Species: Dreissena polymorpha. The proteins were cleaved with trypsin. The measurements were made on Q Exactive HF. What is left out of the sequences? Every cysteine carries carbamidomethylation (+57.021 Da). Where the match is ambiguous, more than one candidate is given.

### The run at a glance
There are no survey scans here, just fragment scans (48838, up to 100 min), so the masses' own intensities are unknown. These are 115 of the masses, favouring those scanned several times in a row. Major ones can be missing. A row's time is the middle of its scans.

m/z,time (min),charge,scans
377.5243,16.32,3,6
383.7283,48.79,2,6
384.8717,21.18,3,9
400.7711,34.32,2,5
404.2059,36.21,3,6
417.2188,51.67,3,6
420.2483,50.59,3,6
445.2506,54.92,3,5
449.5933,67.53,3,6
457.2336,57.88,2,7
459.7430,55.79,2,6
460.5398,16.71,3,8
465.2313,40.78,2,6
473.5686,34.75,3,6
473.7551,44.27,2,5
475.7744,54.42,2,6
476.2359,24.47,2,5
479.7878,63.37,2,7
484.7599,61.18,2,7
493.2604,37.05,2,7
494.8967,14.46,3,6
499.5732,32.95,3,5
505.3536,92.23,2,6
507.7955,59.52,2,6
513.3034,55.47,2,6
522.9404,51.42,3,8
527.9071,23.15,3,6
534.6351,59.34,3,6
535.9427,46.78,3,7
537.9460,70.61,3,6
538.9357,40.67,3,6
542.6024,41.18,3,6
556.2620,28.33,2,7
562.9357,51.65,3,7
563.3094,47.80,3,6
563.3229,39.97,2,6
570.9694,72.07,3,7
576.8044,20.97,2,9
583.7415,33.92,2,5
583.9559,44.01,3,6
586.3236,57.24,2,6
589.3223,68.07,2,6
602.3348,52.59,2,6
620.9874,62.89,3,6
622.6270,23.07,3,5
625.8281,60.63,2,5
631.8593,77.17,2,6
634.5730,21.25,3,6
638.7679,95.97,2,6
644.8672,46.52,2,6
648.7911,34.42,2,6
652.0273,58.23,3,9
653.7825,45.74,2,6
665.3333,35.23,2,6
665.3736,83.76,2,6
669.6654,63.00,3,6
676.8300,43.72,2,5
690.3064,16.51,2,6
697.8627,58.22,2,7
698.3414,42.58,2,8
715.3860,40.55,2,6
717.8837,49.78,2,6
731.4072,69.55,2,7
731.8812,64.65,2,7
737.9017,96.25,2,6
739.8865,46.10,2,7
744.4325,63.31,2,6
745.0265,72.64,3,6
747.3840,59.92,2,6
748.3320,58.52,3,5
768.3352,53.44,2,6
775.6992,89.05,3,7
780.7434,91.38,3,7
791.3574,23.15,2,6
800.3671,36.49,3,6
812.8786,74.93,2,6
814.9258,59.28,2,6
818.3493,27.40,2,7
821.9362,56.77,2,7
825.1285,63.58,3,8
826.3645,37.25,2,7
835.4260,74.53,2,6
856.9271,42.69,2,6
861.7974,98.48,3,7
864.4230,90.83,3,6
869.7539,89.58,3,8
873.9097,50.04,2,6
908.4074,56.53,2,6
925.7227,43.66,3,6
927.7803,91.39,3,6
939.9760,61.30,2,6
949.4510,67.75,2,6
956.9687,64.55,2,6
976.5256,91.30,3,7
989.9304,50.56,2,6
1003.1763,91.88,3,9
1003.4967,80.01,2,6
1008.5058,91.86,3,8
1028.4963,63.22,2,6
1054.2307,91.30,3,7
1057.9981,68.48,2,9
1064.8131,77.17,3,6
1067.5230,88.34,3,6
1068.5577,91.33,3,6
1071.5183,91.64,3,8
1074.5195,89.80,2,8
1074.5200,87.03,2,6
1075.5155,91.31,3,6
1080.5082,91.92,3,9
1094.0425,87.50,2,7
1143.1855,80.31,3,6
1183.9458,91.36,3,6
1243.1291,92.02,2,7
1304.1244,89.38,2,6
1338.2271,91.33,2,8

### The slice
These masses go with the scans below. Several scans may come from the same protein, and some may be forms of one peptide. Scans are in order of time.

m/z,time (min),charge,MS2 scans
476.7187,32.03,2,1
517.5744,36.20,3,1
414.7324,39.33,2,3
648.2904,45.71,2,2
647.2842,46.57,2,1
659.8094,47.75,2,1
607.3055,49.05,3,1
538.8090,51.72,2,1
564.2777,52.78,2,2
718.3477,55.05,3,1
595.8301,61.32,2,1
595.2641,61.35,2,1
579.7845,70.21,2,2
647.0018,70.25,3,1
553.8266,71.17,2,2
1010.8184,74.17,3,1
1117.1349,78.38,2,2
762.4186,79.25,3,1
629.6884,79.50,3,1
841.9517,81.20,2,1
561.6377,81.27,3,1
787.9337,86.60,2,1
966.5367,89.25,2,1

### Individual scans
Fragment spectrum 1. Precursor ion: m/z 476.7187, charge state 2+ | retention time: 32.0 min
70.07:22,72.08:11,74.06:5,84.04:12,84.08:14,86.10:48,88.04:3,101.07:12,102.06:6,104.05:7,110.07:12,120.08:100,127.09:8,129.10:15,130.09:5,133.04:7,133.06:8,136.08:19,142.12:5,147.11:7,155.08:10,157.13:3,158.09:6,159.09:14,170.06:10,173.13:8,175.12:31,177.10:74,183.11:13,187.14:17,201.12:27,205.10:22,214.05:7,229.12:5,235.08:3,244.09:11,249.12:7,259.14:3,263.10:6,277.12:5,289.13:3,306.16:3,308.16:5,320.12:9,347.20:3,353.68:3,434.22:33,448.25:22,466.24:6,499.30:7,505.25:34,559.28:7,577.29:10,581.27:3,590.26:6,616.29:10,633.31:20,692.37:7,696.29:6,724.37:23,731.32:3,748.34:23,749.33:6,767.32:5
Proposed peptide: GFDQAGAMR - high
Peak labels:
* 175.12 = y1
* 306.16 = y2
* 434.22 = y4
* 505.25 = y5
* 633.31 = y6
* 748.34 = y7
* 205.10 = b2
* 320.12 = b3
* 158.09 = y1-NH3
* 289.13 = y2-NH3
* 616.29 = y6-NH3
* 731.32 = y7-NH3
* 177.10 = a2
* 244.09 = int. DQ
* 263.10 = int. FD
* 84.04 = immonium Q-NH3
* 88.04 = immonium D
* 101.07 = immonium Q
* 104.05 = immonium M
* 120.08 = immonium F

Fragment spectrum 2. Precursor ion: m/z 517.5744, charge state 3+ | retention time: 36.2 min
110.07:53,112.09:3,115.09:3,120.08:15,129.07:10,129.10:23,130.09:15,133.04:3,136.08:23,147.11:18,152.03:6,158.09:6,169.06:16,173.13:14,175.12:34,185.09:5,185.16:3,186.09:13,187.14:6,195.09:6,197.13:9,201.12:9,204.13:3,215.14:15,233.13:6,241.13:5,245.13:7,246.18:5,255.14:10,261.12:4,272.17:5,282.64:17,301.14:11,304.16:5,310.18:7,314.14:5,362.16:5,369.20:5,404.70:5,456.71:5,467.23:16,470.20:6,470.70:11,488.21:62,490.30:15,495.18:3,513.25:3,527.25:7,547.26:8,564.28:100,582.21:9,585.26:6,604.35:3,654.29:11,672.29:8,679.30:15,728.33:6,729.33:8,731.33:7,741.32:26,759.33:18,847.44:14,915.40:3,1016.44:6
Proposed peptide: TRDDPSSIDPYER - high
Peak labels:
* 175.12 = y1
* 304.16 = y2
* 467.23 = y3
* 564.28 = y4
* 282.64 = y4(2+)
* 679.30 = y5
* 488.21 = b4
* 585.26 = b5
* 672.29 = b6
* 759.33 = b7
* 158.09 = y1-NH3
* 241.13 = b2-NH3
* 470.20 = b4-H2O
* 654.29 = b6-H2O
* 741.32 = b7-H2O
* 731.33 = a7
* 173.13 = int. SI-CO
* 185.09 = int. PS
* 201.12 = int. SI
* 233.13 = int. PY-CO
* 261.12 = int. PY
* 112.09 = immonium R-NH3
* 136.08 = immonium Y

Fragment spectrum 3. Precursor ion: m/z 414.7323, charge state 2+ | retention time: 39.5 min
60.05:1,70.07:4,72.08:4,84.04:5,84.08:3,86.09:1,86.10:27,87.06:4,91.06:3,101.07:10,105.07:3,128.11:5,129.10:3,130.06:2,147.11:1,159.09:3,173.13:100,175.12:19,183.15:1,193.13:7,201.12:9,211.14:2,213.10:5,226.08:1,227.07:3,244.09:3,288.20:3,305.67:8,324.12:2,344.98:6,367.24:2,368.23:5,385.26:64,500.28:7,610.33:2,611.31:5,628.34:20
Proposed peptide: SIQDPLR - fairly high
Peak labels:
* 175.12 = y1
* 288.20 = y2
* 385.26 = y3
* 500.28 = y4
* 628.34 = y5
* 201.12 = b2
* 367.24 = y3-H2O
* 368.23 = y3-NH3
* 610.33 = y5-H2O
* 611.31 = y5-NH3
* 305.67 = y5-H2O(2+)
* 60.05 = a1
* 173.13 = a2
* 183.15 = int. PL-CO
* 211.14 = int. PL
* 244.09 = int. QD
* 70.07 = immonium P
* 84.04 = immonium Q-NH3
* 86.10 = immonium L/I
* 101.07 = immonium Q

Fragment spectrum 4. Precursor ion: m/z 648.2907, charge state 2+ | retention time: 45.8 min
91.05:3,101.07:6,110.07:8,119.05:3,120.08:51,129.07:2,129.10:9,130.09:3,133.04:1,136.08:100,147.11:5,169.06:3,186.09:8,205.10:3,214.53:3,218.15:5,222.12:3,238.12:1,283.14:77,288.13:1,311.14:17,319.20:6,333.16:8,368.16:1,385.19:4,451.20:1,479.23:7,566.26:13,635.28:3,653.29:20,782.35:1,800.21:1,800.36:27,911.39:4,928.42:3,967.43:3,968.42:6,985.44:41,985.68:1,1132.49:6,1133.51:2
Proposed peptide: YFGQFSSCTAK - high
Peak labels:
* 147.11 = y1
* 218.15 = y2
* 319.20 = y3
* 479.23 = y4
* 566.26 = y5
* 653.29 = y6
* 800.36 = y7
* 928.42 = y8
* 985.44 = y9
* 311.14 = b2
* 368.16 = b3
* 129.10 = y1-H2O
* 130.09 = y1-NH3
* 635.28 = y6-H2O
* 782.35 = y7-H2O
* 911.39 = y8-NH3
* 967.43 = y9-H2O
* 968.42 = y9-NH3
* 283.14 = a2
* 186.09 = int. GQ
* 205.10 = int. FG
* 333.16 = int. FGQ
* 101.07 = immonium Q
* 120.08 = immonium F
* 133.04 = immonium C(cam)
* 136.08 = immonium Y

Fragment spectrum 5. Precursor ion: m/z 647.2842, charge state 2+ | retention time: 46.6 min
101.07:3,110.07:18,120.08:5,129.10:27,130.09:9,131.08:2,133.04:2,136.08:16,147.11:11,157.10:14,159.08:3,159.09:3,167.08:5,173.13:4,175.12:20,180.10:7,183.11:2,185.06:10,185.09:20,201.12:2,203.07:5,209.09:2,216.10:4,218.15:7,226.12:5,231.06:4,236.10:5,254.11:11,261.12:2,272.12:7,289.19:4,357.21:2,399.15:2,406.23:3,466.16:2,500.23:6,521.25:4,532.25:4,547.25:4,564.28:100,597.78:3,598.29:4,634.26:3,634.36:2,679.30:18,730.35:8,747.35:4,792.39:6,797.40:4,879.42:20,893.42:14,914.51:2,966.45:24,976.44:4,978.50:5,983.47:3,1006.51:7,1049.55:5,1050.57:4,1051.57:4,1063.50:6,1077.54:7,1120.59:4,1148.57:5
Against scan 2, the neutral mass is about 257.15 Da lighter. Shared peaks include that scan's y1, y4 and y5. Shifted by that mass: scan 2's b4 to 231.06 (b2 here).
Proposed peptide: DDPSSIDPYER - high
Peak labels:
* 175.12 = y1
* 564.28 = y4
* 679.30 = y5
* 792.39 = y6
* 879.42 = y7
* 966.45 = y8
* 1063.50 = y9
* 532.25 = y9(2+)
* 231.06 = b2
* 547.25 = y4-NH3
* 203.07 = a2
* 157.10 = int. PS-CO
* 167.08 = int. PS-H2O
* 173.13 = int. SI-CO
* 183.11 = int. SI-H2O
* 185.09 = int. PS
* 201.12 = int. SI
* 254.11 = int. PSS-H2O
* 261.12 = int. PY
* 272.12 = int. PSS
* 500.23 = int. PSSID
* 136.08 = immonium Y
Apparently also in the isolation window: MRLEAEYLAAK, 2+, precursor 647.85. Ions: y1 147.11, y2 218.15, y3 289.19, b6 730.35, b7 893.42, b8 1006.51, b9 1077.54, b10 1148.57

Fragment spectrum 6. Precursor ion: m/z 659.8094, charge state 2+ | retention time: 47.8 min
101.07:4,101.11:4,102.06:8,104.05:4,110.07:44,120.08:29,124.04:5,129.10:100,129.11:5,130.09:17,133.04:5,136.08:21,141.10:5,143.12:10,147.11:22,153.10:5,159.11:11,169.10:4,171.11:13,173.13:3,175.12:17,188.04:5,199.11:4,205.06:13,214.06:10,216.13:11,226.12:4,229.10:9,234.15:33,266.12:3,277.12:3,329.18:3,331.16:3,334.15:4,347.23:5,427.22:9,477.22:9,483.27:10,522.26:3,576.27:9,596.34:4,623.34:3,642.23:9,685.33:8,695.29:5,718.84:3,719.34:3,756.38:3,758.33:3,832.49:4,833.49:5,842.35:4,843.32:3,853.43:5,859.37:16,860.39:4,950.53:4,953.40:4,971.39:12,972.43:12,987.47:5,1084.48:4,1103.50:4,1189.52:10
Proposed peptide: KSDGCFFEISK with an M+1 precursor - high
Peak labels:
* 147.11 = y1
* 234.15 = y2
* 347.23 = y3
* 623.34 = y5
* 987.47 = y8
* 1189.52 = y10
* 216.13 = b2
* 331.16 = b3
* 695.29 = b6
* 842.35 = b7
* 971.39 = b8
* 1084.48 = b9
* 129.10 = y1-H2O
* 130.09 = y1-NH3
* 199.11 = b2-NH3
* 101.11 = a1
* 102.06 = immonium E
* 120.08 = immonium F
* 133.04 = immonium C(cam)

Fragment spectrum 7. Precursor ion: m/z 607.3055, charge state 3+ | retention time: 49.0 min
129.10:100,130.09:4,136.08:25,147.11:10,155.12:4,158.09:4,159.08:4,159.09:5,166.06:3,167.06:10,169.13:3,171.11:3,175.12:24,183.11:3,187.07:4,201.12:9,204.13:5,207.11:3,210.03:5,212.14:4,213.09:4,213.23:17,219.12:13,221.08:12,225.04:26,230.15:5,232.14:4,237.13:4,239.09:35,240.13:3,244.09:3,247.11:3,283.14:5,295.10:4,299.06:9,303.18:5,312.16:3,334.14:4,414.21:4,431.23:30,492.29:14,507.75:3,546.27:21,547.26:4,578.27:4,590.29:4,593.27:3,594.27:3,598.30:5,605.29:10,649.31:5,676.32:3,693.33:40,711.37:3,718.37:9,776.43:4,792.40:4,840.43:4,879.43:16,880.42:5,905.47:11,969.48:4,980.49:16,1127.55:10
Proposed peptide: TKDGYKFTSVFDQAGR - high
Peak labels:
* 175.12 = y1
* 232.14 = y2
* 303.18 = y3
* 431.23 = y4
* 546.27 = y5
* 693.33 = y6
* 792.40 = y7
* 879.43 = y8
* 980.49 = y9
* 1127.55 = y10
* 230.15 = b2
* 840.43 = b7
* 158.09 = y1-NH3
* 414.21 = y4-NH3
* 212.14 = b2-H2O
* 547.26 = b5-H2O
* 676.32 = b6-NH3
* 136.08 = immonium Y

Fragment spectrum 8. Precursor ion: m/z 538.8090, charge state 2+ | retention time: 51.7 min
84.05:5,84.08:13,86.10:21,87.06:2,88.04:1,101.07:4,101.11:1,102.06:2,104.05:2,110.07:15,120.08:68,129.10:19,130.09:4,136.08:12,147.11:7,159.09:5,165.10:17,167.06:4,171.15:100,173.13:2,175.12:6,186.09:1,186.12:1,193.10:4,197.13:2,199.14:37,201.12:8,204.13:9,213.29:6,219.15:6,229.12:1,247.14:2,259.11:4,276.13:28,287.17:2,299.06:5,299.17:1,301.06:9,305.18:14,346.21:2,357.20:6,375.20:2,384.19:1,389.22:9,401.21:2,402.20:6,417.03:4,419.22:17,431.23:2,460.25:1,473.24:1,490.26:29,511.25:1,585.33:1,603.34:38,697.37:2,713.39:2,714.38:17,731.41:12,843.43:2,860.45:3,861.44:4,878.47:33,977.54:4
Proposed peptide: VVFQLANTGK - high
Peak labels:
* 147.11 = y1
* 204.13 = y2
* 305.18 = y3
* 419.22 = y4
* 490.26 = y5
* 603.34 = y6
* 731.41 = y7
* 878.47 = y8
* 977.54 = y9
* 199.14 = b2
* 346.21 = b3
* 129.10 = y1-H2O
* 130.09 = y1-NH3
* 186.12 = y2-H2O
* 287.17 = y3-H2O
* 401.21 = y4-H2O
* 402.20 = y4-NH3
* 473.24 = y5-NH3
* 585.33 = y6-H2O
* 713.39 = y7-H2O
* 714.38 = y7-NH3
* 357.20 = y7-H2O(2+)
* 861.44 = y8-NH3
* 431.23 = y8-NH3(2+)
* 171.15 = a2
* 186.09 = int. AN
* 219.15 = int. VF-CO
* 247.14 = int. VF
* 276.13 = int. FQ
* 299.17 = int. LAN
* 375.20 = int. VFQ
* 389.22 = int. FQL
* 460.25 = int. FQLA
* 84.05 = immonium Q-NH3
* 84.08 = immonium K-NH3
* 86.10 = immonium L/I
* 87.06 = immonium N
* 101.07 = immonium Q
* 101.11 = immonium K
* 120.08 = immonium F

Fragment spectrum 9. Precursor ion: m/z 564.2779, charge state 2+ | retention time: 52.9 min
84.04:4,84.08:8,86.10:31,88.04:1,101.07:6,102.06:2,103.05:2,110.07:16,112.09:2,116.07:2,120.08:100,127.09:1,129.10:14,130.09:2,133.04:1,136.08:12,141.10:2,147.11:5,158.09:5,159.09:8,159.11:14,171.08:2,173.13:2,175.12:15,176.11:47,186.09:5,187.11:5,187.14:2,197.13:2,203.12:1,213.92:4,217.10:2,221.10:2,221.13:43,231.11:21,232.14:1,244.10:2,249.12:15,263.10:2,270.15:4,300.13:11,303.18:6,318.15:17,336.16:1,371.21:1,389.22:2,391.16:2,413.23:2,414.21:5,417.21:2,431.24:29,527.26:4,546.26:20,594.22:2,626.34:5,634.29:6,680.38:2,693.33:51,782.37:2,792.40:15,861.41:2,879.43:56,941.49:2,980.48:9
Against scan 7, the neutral mass is about 692.35 Da lighter. The peaks in common include that scan's y2, y3, y4, y5, y6, y7, y8 and y9.
Proposed peptide: FTSVFDQAGR - high
Peak labels:
* 175.12 = y1
* 232.14 = y2
* 303.18 = y3
* 431.24 = y4
* 546.26 = y5
* 693.33 = y6
* 792.40 = y7
* 879.43 = y8
* 980.48 = y9
* 249.12 = b2
* 336.16 = b3
* 158.09 = y1-NH3
* 413.23 = y4-H2O
* 414.21 = y4-NH3
* 231.11 = b2-H2O
* 318.15 = b3-H2O
* 417.21 = b4-H2O
* 221.13 = a2
* 159.11 = int. SV-CO
* 187.11 = int. SV
* 244.10 = int. DQ
* 263.10 = int. FD
* 391.16 = int. FDQ
* 84.04 = immonium Q-NH3
* 88.04 = immonium D
* 101.07 = immonium Q
* 112.09 = immonium R-NH3
* 120.08 = immonium F

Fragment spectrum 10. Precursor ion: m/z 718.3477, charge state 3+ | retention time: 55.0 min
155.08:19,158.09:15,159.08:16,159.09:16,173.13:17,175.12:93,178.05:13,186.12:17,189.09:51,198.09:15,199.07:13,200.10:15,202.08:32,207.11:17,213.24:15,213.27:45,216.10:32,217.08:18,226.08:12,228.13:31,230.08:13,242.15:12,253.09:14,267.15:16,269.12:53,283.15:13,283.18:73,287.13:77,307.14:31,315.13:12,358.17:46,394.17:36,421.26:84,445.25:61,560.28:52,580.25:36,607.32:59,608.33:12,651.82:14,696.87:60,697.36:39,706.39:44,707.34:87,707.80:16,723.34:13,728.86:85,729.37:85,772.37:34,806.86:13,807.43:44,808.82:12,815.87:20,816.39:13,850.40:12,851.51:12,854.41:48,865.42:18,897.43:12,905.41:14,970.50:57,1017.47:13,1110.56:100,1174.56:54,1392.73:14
Proposed peptide: ASQAYSSPGKGM(ox)YTVADFVR with an M+2 precursor - high
Peak labels:
* 175.12 = y1
* 421.26 = y3
* 607.32 = y5
* 706.39 = y6
* 807.43 = y7
* 970.50 = y8
* 1174.56 = y10
* 651.82 = y11(2+)
* 728.86 = y13(2+)
* 772.37 = y14(2+)
* 897.43 = y16(2+)
* 159.08 = b2
* 287.13 = b3
* 358.17 = b4
* 158.09 = y1-NH3
* 1110.56 = y10-CH4SO
* 1392.73 = y13-CH4SO
* 269.12 = b3-H2O
* 1017.47 = b11-NH3
* 283.18 = int. PGK
* 729.37 = y13(2+) isotope

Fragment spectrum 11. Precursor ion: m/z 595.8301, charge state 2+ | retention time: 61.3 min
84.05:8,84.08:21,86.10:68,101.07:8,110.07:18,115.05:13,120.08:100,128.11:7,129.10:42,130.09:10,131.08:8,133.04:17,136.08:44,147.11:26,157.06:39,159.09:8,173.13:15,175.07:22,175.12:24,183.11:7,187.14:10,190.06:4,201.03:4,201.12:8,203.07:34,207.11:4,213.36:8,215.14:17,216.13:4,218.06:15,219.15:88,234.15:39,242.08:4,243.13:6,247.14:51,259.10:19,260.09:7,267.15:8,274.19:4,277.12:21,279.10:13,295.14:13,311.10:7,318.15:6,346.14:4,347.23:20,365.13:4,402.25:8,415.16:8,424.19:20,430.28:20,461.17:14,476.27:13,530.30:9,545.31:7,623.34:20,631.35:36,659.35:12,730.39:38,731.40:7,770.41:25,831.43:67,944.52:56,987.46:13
Proposed peptide: FVITANDLAAR - high
Peak labels:
* 175.12 = y1
* 430.28 = y4
* 545.31 = y5
* 659.35 = y6
* 730.39 = y7
* 831.43 = y8
* 944.52 = y9
* 247.14 = b2
* 219.15 = a2
* 187.14 = int. IT-CO
* 215.14 = int. IT
* 86.10 = immonium L/I
* 120.08 = immonium F
Apparently also in the isolation window: SDGCFFEISK, 2+, precursor 595.26. Ions: y1 147.11, b2 203.07, y2 234.15, b3 260.09, y3 347.23, y4 476.27, y5 623.34, y6 770.41, y8 987.46

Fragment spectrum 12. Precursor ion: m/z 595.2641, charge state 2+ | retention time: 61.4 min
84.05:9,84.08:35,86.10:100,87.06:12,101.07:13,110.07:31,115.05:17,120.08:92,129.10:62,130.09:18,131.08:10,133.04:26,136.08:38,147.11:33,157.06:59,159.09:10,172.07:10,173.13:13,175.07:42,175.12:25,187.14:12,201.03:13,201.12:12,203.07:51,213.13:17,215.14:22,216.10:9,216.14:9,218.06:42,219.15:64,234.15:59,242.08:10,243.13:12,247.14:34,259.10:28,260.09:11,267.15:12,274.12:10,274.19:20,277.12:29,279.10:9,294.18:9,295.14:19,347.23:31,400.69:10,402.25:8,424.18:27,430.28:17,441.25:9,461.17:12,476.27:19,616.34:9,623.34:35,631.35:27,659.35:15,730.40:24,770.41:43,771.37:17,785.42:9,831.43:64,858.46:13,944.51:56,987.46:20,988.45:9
Proposed peptide: SDGCFFEISK - high
Peak labels:
* 147.11 = y1
* 234.15 = y2
* 347.23 = y3
* 476.27 = y4
* 623.34 = y5
* 770.41 = y6
* 987.46 = y8
* 203.07 = b2
* 260.09 = b3
* 129.10 = y1-H2O
* 130.09 = y1-NH3
* 216.14 = y2-H2O
* 242.08 = b3-H2O
* 175.07 = a2
* 424.18 = int. FFE
* 84.05 = immonium E-H2O
* 84.08 = immonium K-NH3
* 86.10 = immonium L/I
* 120.08 = immonium F
* 133.04 = immonium C(cam)
Apparently also in the isolation window: FVITANDLAAR, 2+, precursor 595.83. Ions: y1 175.12, b2 247.14, y4 430.28, y6 659.35, y8 831.43, y9 944.51

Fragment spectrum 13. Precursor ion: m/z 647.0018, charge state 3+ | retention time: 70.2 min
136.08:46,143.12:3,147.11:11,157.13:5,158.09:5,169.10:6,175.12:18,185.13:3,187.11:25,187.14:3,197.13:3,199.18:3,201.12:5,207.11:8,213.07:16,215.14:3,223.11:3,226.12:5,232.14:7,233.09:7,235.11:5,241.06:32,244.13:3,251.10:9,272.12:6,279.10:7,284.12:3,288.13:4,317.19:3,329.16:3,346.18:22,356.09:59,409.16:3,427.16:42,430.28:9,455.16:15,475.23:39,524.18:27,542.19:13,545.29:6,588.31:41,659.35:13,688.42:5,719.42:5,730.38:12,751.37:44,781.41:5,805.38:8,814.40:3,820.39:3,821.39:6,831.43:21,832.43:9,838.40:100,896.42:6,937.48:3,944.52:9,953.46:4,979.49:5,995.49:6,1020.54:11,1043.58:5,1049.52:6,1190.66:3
Against scan 11, the neutral mass is about 748.34 Da heavier. The peaks in common include that scan's y1, y4, y6, y7, y8 and y9. Moved by the same mass: scan 11's b2 to 995.49 (b8 here).
Proposed peptide: YDIDNKFVITANDLAAR - high
Peak labels:
* 175.12 = y1
* 317.19 = y3
* 430.28 = y4
* 659.35 = y6
* 730.38 = y7
* 831.43 = y8
* 944.52 = y9
* 1043.58 = y10
* 1190.66 = y11
* 279.10 = b2
* 896.42 = b7
* 995.49 = b8
* 158.09 = y1-NH3
* 814.40 = y8-NH3
* 251.10 = a2
* 136.08 = immonium Y

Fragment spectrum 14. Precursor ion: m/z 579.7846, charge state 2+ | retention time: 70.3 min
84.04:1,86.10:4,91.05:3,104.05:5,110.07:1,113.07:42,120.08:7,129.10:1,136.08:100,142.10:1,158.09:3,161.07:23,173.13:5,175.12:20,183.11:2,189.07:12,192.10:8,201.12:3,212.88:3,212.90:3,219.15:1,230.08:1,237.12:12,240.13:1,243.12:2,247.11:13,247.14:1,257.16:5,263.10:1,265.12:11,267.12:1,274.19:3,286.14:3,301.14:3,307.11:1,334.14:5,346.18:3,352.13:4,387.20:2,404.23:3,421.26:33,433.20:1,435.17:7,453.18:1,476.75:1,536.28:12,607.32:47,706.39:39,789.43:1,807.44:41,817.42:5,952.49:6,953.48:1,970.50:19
Proposed peptide: GMYTVADFVR - high
Peak labels:
* 175.12 = y1
* 274.19 = y2
* 421.26 = y3
* 536.28 = y4
* 607.32 = y5
* 706.39 = y6
* 807.44 = y7
* 970.50 = y8
* 189.07 = b2
* 352.13 = b3
* 453.18 = b4
* 158.09 = y1-NH3
* 257.16 = y2-NH3
* 789.43 = y7-H2O
* 952.49 = y8-H2O
* 953.48 = y8-NH3
* 476.75 = y8-H2O(2+)
* 435.17 = b4-H2O
* 161.07 = a2
* 173.13 = int. TV-CO
* 183.11 = int. TV-H2O
* 201.12 = int. TV
* 237.12 = int. YT-CO
* 247.11 = int. YT-H2O
* 263.10 = int. DF
* 265.12 = int. YT
* 286.14 = int. VAD
* 334.14 = int. ADF
* 104.05 = immonium M
* 120.08 = immonium F
* 136.08 = immonium Y

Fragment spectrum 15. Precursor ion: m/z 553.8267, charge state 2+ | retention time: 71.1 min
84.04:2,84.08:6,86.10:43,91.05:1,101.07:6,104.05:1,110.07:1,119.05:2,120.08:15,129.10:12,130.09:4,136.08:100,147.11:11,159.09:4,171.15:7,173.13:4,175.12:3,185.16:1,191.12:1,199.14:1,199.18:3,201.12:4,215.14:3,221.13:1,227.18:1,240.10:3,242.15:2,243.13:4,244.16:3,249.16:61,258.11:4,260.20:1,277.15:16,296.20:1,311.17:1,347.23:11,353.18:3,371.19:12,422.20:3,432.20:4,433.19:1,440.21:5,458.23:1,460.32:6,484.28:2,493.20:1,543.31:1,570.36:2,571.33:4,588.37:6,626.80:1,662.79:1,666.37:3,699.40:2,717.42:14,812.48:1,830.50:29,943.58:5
Proposed peptide: YLLEQLSIK - high
Peak labels:
* 147.11 = y1
* 260.20 = y2
* 347.23 = y3
* 460.32 = y4
* 588.37 = y5
* 717.42 = y6
* 830.50 = y7
* 943.58 = y8
* 277.15 = b2
* 129.10 = y1-H2O
* 130.09 = y1-NH3
* 570.36 = y5-H2O
* 699.40 = y6-H2O
* 812.48 = y7-H2O
* 249.16 = a2
* 173.13 = int. LS-CO
* 199.18 = int. LL-CO
* 201.12 = int. LS
* 215.14 = int. LE-CO
* 227.18 = int. LL
* 240.10 = int. EQ-H2O
* 242.15 = int. QL
* 243.13 = int. LE
* 258.11 = int. EQ
* 353.18 = int. LEQ-H2O
* 371.19 = int. LEQ
* 484.28 = int. LLEQ
* 84.04 = immonium E-H2O
* 84.08 = immonium K-NH3
* 86.10 = immonium L/I
* 101.07 = immonium Q
* 136.08 = immonium Y

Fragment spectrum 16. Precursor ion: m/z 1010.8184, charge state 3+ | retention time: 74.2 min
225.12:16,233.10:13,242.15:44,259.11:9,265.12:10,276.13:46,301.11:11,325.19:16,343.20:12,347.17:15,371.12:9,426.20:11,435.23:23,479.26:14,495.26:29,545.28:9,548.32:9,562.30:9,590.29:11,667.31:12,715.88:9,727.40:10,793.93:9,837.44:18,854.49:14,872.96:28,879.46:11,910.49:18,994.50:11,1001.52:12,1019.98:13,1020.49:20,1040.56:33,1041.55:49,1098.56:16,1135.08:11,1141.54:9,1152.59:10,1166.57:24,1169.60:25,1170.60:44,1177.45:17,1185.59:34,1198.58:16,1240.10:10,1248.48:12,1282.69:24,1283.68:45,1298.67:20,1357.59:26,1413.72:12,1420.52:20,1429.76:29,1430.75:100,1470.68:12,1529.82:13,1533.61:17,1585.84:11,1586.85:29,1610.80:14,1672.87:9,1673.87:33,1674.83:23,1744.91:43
Proposed peptide: LQTYEPLNM(ox)HINM(ox)DISSTGGTFLPYR - fairly high
Peak labels:
* 435.23 = y3
* 548.32 = y4
* 910.49 = y8
* 1098.56 = y10
* 1185.59 = y11
* 1298.67 = y12
* 1413.72 = y13
* 1198.58 = y21(2+)
* 242.15 = b2
* 343.20 = b3
* 1470.68 = b12
* 994.50 = y9-NH3
* 1141.54 = y20-NH3(2+)
* 1166.57 = y21-CH4SO(2+)
* 225.12 = b2-NH3
* 325.19 = b3-H2O

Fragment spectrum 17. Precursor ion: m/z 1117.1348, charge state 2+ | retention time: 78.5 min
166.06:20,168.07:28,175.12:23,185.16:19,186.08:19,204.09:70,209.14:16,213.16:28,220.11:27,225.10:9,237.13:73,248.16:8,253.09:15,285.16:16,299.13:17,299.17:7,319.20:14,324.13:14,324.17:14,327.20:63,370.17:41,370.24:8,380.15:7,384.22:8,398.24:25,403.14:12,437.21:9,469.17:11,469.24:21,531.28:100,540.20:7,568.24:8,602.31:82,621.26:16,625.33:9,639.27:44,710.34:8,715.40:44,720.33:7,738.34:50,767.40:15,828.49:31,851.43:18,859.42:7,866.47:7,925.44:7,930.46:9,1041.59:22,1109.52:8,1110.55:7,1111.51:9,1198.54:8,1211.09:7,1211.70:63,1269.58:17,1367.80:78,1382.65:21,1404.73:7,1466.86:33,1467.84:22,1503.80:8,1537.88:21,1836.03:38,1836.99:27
Proposed peptide: IVNAPSNAVGVGINVIIAPDATK - high
Peak labels:
* 248.16 = y2
* 319.20 = y3
* 531.28 = y5
* 602.31 = y6
* 715.40 = y7
* 828.49 = y8
* 1041.59 = y10
* 1211.70 = y12
* 1367.80 = y14
* 1466.86 = y15
* 1537.88 = y16
* 1836.03 = y19
* 213.16 = b2
* 327.20 = b3
* 398.24 = b4
* 767.40 = b8
* 866.47 = b9
* 185.16 = a2
* 370.24 = a4
* 285.16 = int. VNA
* 299.13 = int. PSN
* 370.17 = int. NAPS
* 384.22 = int. VGIN
* 469.24 = int. PSNAV

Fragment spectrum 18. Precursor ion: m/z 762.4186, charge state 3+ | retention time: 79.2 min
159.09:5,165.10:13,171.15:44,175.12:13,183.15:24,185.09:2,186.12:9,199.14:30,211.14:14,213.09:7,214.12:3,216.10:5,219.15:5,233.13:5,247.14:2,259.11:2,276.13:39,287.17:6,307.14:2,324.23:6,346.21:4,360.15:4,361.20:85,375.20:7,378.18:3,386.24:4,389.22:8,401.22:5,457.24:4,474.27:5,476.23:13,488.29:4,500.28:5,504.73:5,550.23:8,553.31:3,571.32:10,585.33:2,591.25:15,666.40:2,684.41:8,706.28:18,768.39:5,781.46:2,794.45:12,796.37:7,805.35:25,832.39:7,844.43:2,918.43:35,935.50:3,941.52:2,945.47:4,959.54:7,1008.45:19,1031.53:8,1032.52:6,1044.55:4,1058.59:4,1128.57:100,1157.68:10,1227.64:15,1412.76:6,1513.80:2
Against scan 8, this peptide measures about 1208.63 Da heavier. Shared peaks include scan 8's b2 and b3. Moved by the same mass: that scan's y2 to 1412.76 (y12 here), y3 to 1513.80 (y13 here).
Proposed peptide: VVFQLANTGKVPILVDDDWR - high
Peak labels:
* 175.12 = y1
* 361.20 = y2
* 476.23 = y3
* 591.25 = y4
* 706.28 = y5
* 805.35 = y6
* 918.43 = y7
* 1128.57 = y9
* 1227.64 = y10
* 1412.76 = y12
* 1513.80 = y13
* 199.14 = b2
* 346.21 = b3
* 474.27 = b4
* 1058.59 = b10
* 684.41 = b13(2+)
* 457.24 = b4-NH3
* 171.15 = a2
* 183.15 = int. PI-CO
* 186.12 = int. GK
* 211.14 = int. PI
* 216.10 = int. NT
* 219.15 = int. VF-CO
* 247.14 = int. VF
* 276.13 = int. FQ
* 287.17 = int. TGK
* 324.23 = int. PIL
* 375.20 = int. VFQ
* 386.24 = int. TGKV
* 389.22 = int. FQL
* 401.22 = int. NTGK
* 488.29 = int. VFQL
* 159.09 = immonium W

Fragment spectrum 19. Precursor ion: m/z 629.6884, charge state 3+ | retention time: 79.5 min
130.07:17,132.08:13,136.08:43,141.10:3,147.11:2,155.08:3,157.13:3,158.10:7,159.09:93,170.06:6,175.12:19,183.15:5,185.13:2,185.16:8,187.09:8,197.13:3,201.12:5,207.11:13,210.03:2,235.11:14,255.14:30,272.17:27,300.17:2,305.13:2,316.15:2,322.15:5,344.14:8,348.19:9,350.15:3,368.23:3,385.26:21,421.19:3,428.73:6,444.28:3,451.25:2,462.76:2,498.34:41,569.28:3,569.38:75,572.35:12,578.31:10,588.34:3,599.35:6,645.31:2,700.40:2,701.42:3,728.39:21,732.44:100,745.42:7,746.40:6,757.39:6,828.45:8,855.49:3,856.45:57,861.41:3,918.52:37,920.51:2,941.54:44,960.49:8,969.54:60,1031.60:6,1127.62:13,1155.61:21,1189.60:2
Proposed peptide: VIRTEEQLWYALLPR - high
Peak labels:
* 175.12 = y1
* 272.17 = y2
* 385.26 = y3
* 498.34 = y4
* 569.38 = y5
* 732.44 = y6
* 918.52 = y7
* 1031.60 = y8
* 599.35 = b5
* 728.39 = b6
* 856.45 = b7
* 428.73 = b7(2+)
* 969.54 = b8
* 1155.61 = b9
* 578.31 = b9(2+)
* 255.14 = y2-NH3
* 368.23 = y3-NH3
* 451.25 = y7-NH3(2+)
* 185.16 = a2
* 700.40 = a6
* 828.45 = a7
* 941.54 = a8
* 1127.62 = a9
* 157.13 = int. AL-CO
* 185.13 = int. AL
* 207.11 = int. YA-CO
* 235.11 = int. YA
* 300.17 = int. LW
* 322.15 = int. WY-CO
* 348.19 = int. YAL
* 350.15 = int. WY
* 421.19 = int. WYA
* 136.08 = immonium Y
* 159.09 = immonium W

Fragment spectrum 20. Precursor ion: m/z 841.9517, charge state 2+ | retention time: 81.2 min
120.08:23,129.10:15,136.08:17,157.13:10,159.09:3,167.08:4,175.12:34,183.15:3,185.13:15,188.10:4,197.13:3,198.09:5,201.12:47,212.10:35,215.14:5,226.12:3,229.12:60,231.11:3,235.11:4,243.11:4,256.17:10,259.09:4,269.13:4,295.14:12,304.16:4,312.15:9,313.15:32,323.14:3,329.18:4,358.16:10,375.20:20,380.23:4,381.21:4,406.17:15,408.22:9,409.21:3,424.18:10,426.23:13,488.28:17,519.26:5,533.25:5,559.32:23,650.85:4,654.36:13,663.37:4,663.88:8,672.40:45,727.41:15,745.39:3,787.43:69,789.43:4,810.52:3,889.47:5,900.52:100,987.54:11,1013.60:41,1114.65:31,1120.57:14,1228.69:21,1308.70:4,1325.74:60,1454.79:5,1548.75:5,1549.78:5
Proposed peptide: VEEPNTLIDLALAER - high
Peak labels:
* 175.12 = y1
* 304.16 = y2
* 375.20 = y3
* 488.28 = y4
* 559.32 = y5
* 672.40 = y6
* 787.43 = y7
* 900.52 = y8
* 1013.60 = y9
* 1114.65 = y10
* 1228.69 = y11
* 1325.74 = y12
* 663.37 = y12(2+)
* 1454.79 = y13
* 229.12 = b2
* 358.16 = b3
* 1308.70 = b12
* 201.12 = a2
* 157.13 = int. LA-CO
* 185.13 = int. LA
* 197.13 = int. TL-H2O
* 212.10 = int. PN
* 215.14 = int. TL
* 256.17 = int. ALA
* 259.09 = int. EE
* 295.14 = int. PNT-H2O
* 313.15 = int. PNT
* 329.18 = int. NTL
* 426.23 = int. PNTL

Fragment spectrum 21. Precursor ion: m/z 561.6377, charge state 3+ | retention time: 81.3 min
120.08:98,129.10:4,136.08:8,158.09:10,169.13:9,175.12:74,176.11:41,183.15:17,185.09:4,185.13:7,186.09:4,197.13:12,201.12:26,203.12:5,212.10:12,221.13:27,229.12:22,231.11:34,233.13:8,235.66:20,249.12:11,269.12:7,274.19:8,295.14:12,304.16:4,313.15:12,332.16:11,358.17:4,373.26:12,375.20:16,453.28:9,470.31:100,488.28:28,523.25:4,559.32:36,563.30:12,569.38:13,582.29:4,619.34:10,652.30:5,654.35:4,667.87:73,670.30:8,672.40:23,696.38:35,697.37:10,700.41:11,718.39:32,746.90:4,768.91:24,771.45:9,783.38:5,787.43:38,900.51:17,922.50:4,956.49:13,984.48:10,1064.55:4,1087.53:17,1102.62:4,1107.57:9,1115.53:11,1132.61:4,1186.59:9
The same neutral mass as scan 20, in a different charge state and at about the same time. Recurring here: scan 20's y1, y2, y3, y4, y5, y6, y7 and y8.
Proposed peptide: VEEPNTLIDLALAER - high
Peak labels:
* 175.12 = y1
* 304.16 = y2
* 375.20 = y3
* 488.28 = y4
* 559.32 = y5
* 672.40 = y6
* 787.43 = y7
* 900.51 = y8
* 229.12 = b2
* 670.30 = b6
* 783.38 = b7
* 158.09 = y1-NH3
* 358.17 = y3-NH3
* 652.30 = b6-H2O
* 1107.57 = b10-NH3
* 201.12 = a2
* 295.14 = int. PNT-H2O
* 313.15 = int. PNT

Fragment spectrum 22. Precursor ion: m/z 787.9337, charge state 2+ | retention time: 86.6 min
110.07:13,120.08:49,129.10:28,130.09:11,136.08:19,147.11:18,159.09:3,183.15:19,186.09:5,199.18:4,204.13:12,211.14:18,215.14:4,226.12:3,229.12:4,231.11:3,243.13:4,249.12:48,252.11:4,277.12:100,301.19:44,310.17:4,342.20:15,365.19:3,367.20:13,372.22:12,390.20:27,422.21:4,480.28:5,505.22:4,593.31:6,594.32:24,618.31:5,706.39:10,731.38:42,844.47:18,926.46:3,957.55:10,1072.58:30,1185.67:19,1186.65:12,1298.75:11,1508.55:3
Proposed peptide: FELLDLIHNLGYK - high
Peak labels:
* 147.11 = y1
* 310.17 = y2
* 367.20 = y3
* 480.28 = y4
* 594.32 = y5
* 957.55 = y8
* 1072.58 = y9
* 1185.67 = y10
* 1298.75 = y11
* 277.12 = b2
* 390.20 = b3
* 618.31 = b5
* 731.38 = b6
* 844.47 = b7
* 129.10 = y1-H2O
* 130.09 = y1-NH3
* 249.12 = a2
* 215.14 = int. EL-CO
* 229.12 = int. LD
* 243.13 = int. EL
* 252.11 = int. HN
* 342.20 = int. LLD
* 365.19 = int. IHN
* 422.21 = int. HNLG
* 110.07 = immonium H
* 120.08 = immonium F
* 136.08 = immonium Y

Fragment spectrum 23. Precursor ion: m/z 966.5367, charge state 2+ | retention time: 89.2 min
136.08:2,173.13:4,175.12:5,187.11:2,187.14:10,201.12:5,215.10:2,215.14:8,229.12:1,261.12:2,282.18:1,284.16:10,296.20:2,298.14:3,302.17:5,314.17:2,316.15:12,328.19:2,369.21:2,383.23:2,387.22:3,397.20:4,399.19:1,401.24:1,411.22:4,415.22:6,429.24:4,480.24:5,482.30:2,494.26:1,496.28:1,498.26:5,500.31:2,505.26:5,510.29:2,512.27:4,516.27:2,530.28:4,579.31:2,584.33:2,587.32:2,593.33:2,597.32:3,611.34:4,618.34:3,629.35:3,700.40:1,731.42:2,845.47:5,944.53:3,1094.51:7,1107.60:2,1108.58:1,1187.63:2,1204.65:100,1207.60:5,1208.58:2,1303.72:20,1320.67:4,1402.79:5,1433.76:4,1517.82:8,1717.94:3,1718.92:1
Proposed peptide: TLSIDVVPYVNLIGCLR - high
Peak labels:
* 175.12 = y1
* 505.26 = y4
* 618.34 = y5
* 731.42 = y6
* 845.47 = y7
* 944.53 = y8
* 1107.60 = y9
* 1204.65 = y10
* 1303.72 = y11
* 1402.79 = y12
* 1517.82 = y13
* 1717.94 = y15
* 215.14 = b2
* 302.17 = b3
* 530.28 = b5
* 629.35 = b6
* 1187.63 = y10-NH3
* 284.16 = b3-H2O
* 512.27 = b5-H2O
* 611.34 = b6-H2O
* 187.14 = a2
* 173.13 = int. LS-CO
* 187.11 = int. DV-CO
* 201.12 = int. LS
* 215.10 = int. DV
* 229.12 = int. ID
* 261.12 = int. PY
* 296.20 = int. VVP
* 298.14 = int. SID-H2O
* 314.17 = int. DVV
* 316.15 = int. SID
* 328.19 = int. IDV
* 411.22 = int. DVVP
* 415.22 = int. SIDV
* 429.24 = int. LSID
* 587.32 = int. PYVNL
* 700.40 = int. PYVNLI
* 136.08 = immonium Y
Apparently also in the isolation window: VISSILLLGNMVFQQDR, 2+, precursor 967.03. Ions: b5 500.31, y9 1094.51, y10 1207.60, y11 1320.67, y12 1433.76

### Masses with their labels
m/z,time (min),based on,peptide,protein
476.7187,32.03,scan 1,GFDQAGAMR,beta-N-acetylhexosaminidase (A0A9D4MGY9)
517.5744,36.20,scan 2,TRDDPSSIDPYER,beta-N-acetylhexosaminidase (A0A9D4MGY9)
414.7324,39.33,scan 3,SIQDPLR,beta-N-acetylhexosaminidase (A0A9D4MGY9)
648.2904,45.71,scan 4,YFGQFSSCTAK,beta-N-acetylhexosaminidase (A0A9D4MGY9)
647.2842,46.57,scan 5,DDPSSIDPYER,beta-N-acetylhexosaminidase (A0A9D4MGY9)
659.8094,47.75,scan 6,KSDGCFFEISK with an M+1 precursor,beta-N-acetylhexosaminidase (A0A9D4MGY9)
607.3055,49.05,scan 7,TKDGYKFTSVFDQAGR,beta-N-acetylhexosaminidase (A0A9D4MGY9)
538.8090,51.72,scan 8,VVFQLANTGK,beta-N-acetylhexosaminidase (A0A9D4MGY9)
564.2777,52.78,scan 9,FTSVFDQAGR,beta-N-acetylhexosaminidase (A0A9D4MGY9)
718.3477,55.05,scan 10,ASQAYSSPGKGM(ox)YTVADFVR with an M+2 precursor,beta-N-acetylhexosaminidase (A0A9D4MGY9)
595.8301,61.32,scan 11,FVITANDLAAR,beta-N-acetylhexosaminidase (A0A9D4MGY9)
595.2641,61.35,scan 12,SDGCFFEISK,beta-N-acetylhexosaminidase (A0A9D4MGY9)
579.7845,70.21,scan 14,GMYTVADFVR,beta-N-acetylhexosaminidase (A0A9D4MGY9)
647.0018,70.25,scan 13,YDIDNKFVITANDLAAR,beta-N-acetylhexosaminidase (A0A9D4MGY9)
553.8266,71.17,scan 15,YLLEQLSIK,beta-N-acetylhexosaminidase (A0A9D4MGY9)
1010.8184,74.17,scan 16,LQTYEPLNM(ox)HINM(ox)DISSTGGTFLPYR,beta-N-acetylhexosaminidase (A0A9D4MGY9)
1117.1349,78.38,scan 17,IVNAPSNAVGVGINVIIAPDATK,beta-N-acetylhexosaminidase (A0A9D4MGY9)
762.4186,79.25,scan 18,VVFQLANTGKVPILVDDDWR,beta-N-acetylhexosaminidase (A0A9D4MGY9)
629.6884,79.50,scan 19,VIRTEEQLWYALLPR,beta-N-acetylhexosaminidase (A0A9D4MGY9)
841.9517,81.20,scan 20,VEEPNTLIDLALAER,beta-N-acetylhexosaminidase (A0A9D4MGY9)
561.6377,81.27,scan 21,VEEPNTLIDLALAER,beta-N-acetylhexosaminidase (A0A9D4MGY9)
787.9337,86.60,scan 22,FELLDLIHNLGYK,beta-N-acetylhexosaminidase (A0A9D4MGY9)
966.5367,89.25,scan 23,TLSIDVVPYVNLIGCLR,beta-N-acetylhexosaminidase (A0A9D4MGY9)

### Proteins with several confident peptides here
- Scans 1, 2, 3, 4, 5, 6, 7, 8, 9, 10, 11, 12, 13, 14, 15, 16, 17, 18, 19, 20, 21, 22 and 23: 22 peptides of beta-N-acetylhexosaminidase (DPMN_001001, A0A9D4MGY9). These scans cover residues 60-79, 104-114, 146-162, 183-195, 269-307, 428-447, 454-470, 561-589, 665-671, 733-758, 785-799, 819-833 and 840-852 of its 995 residues.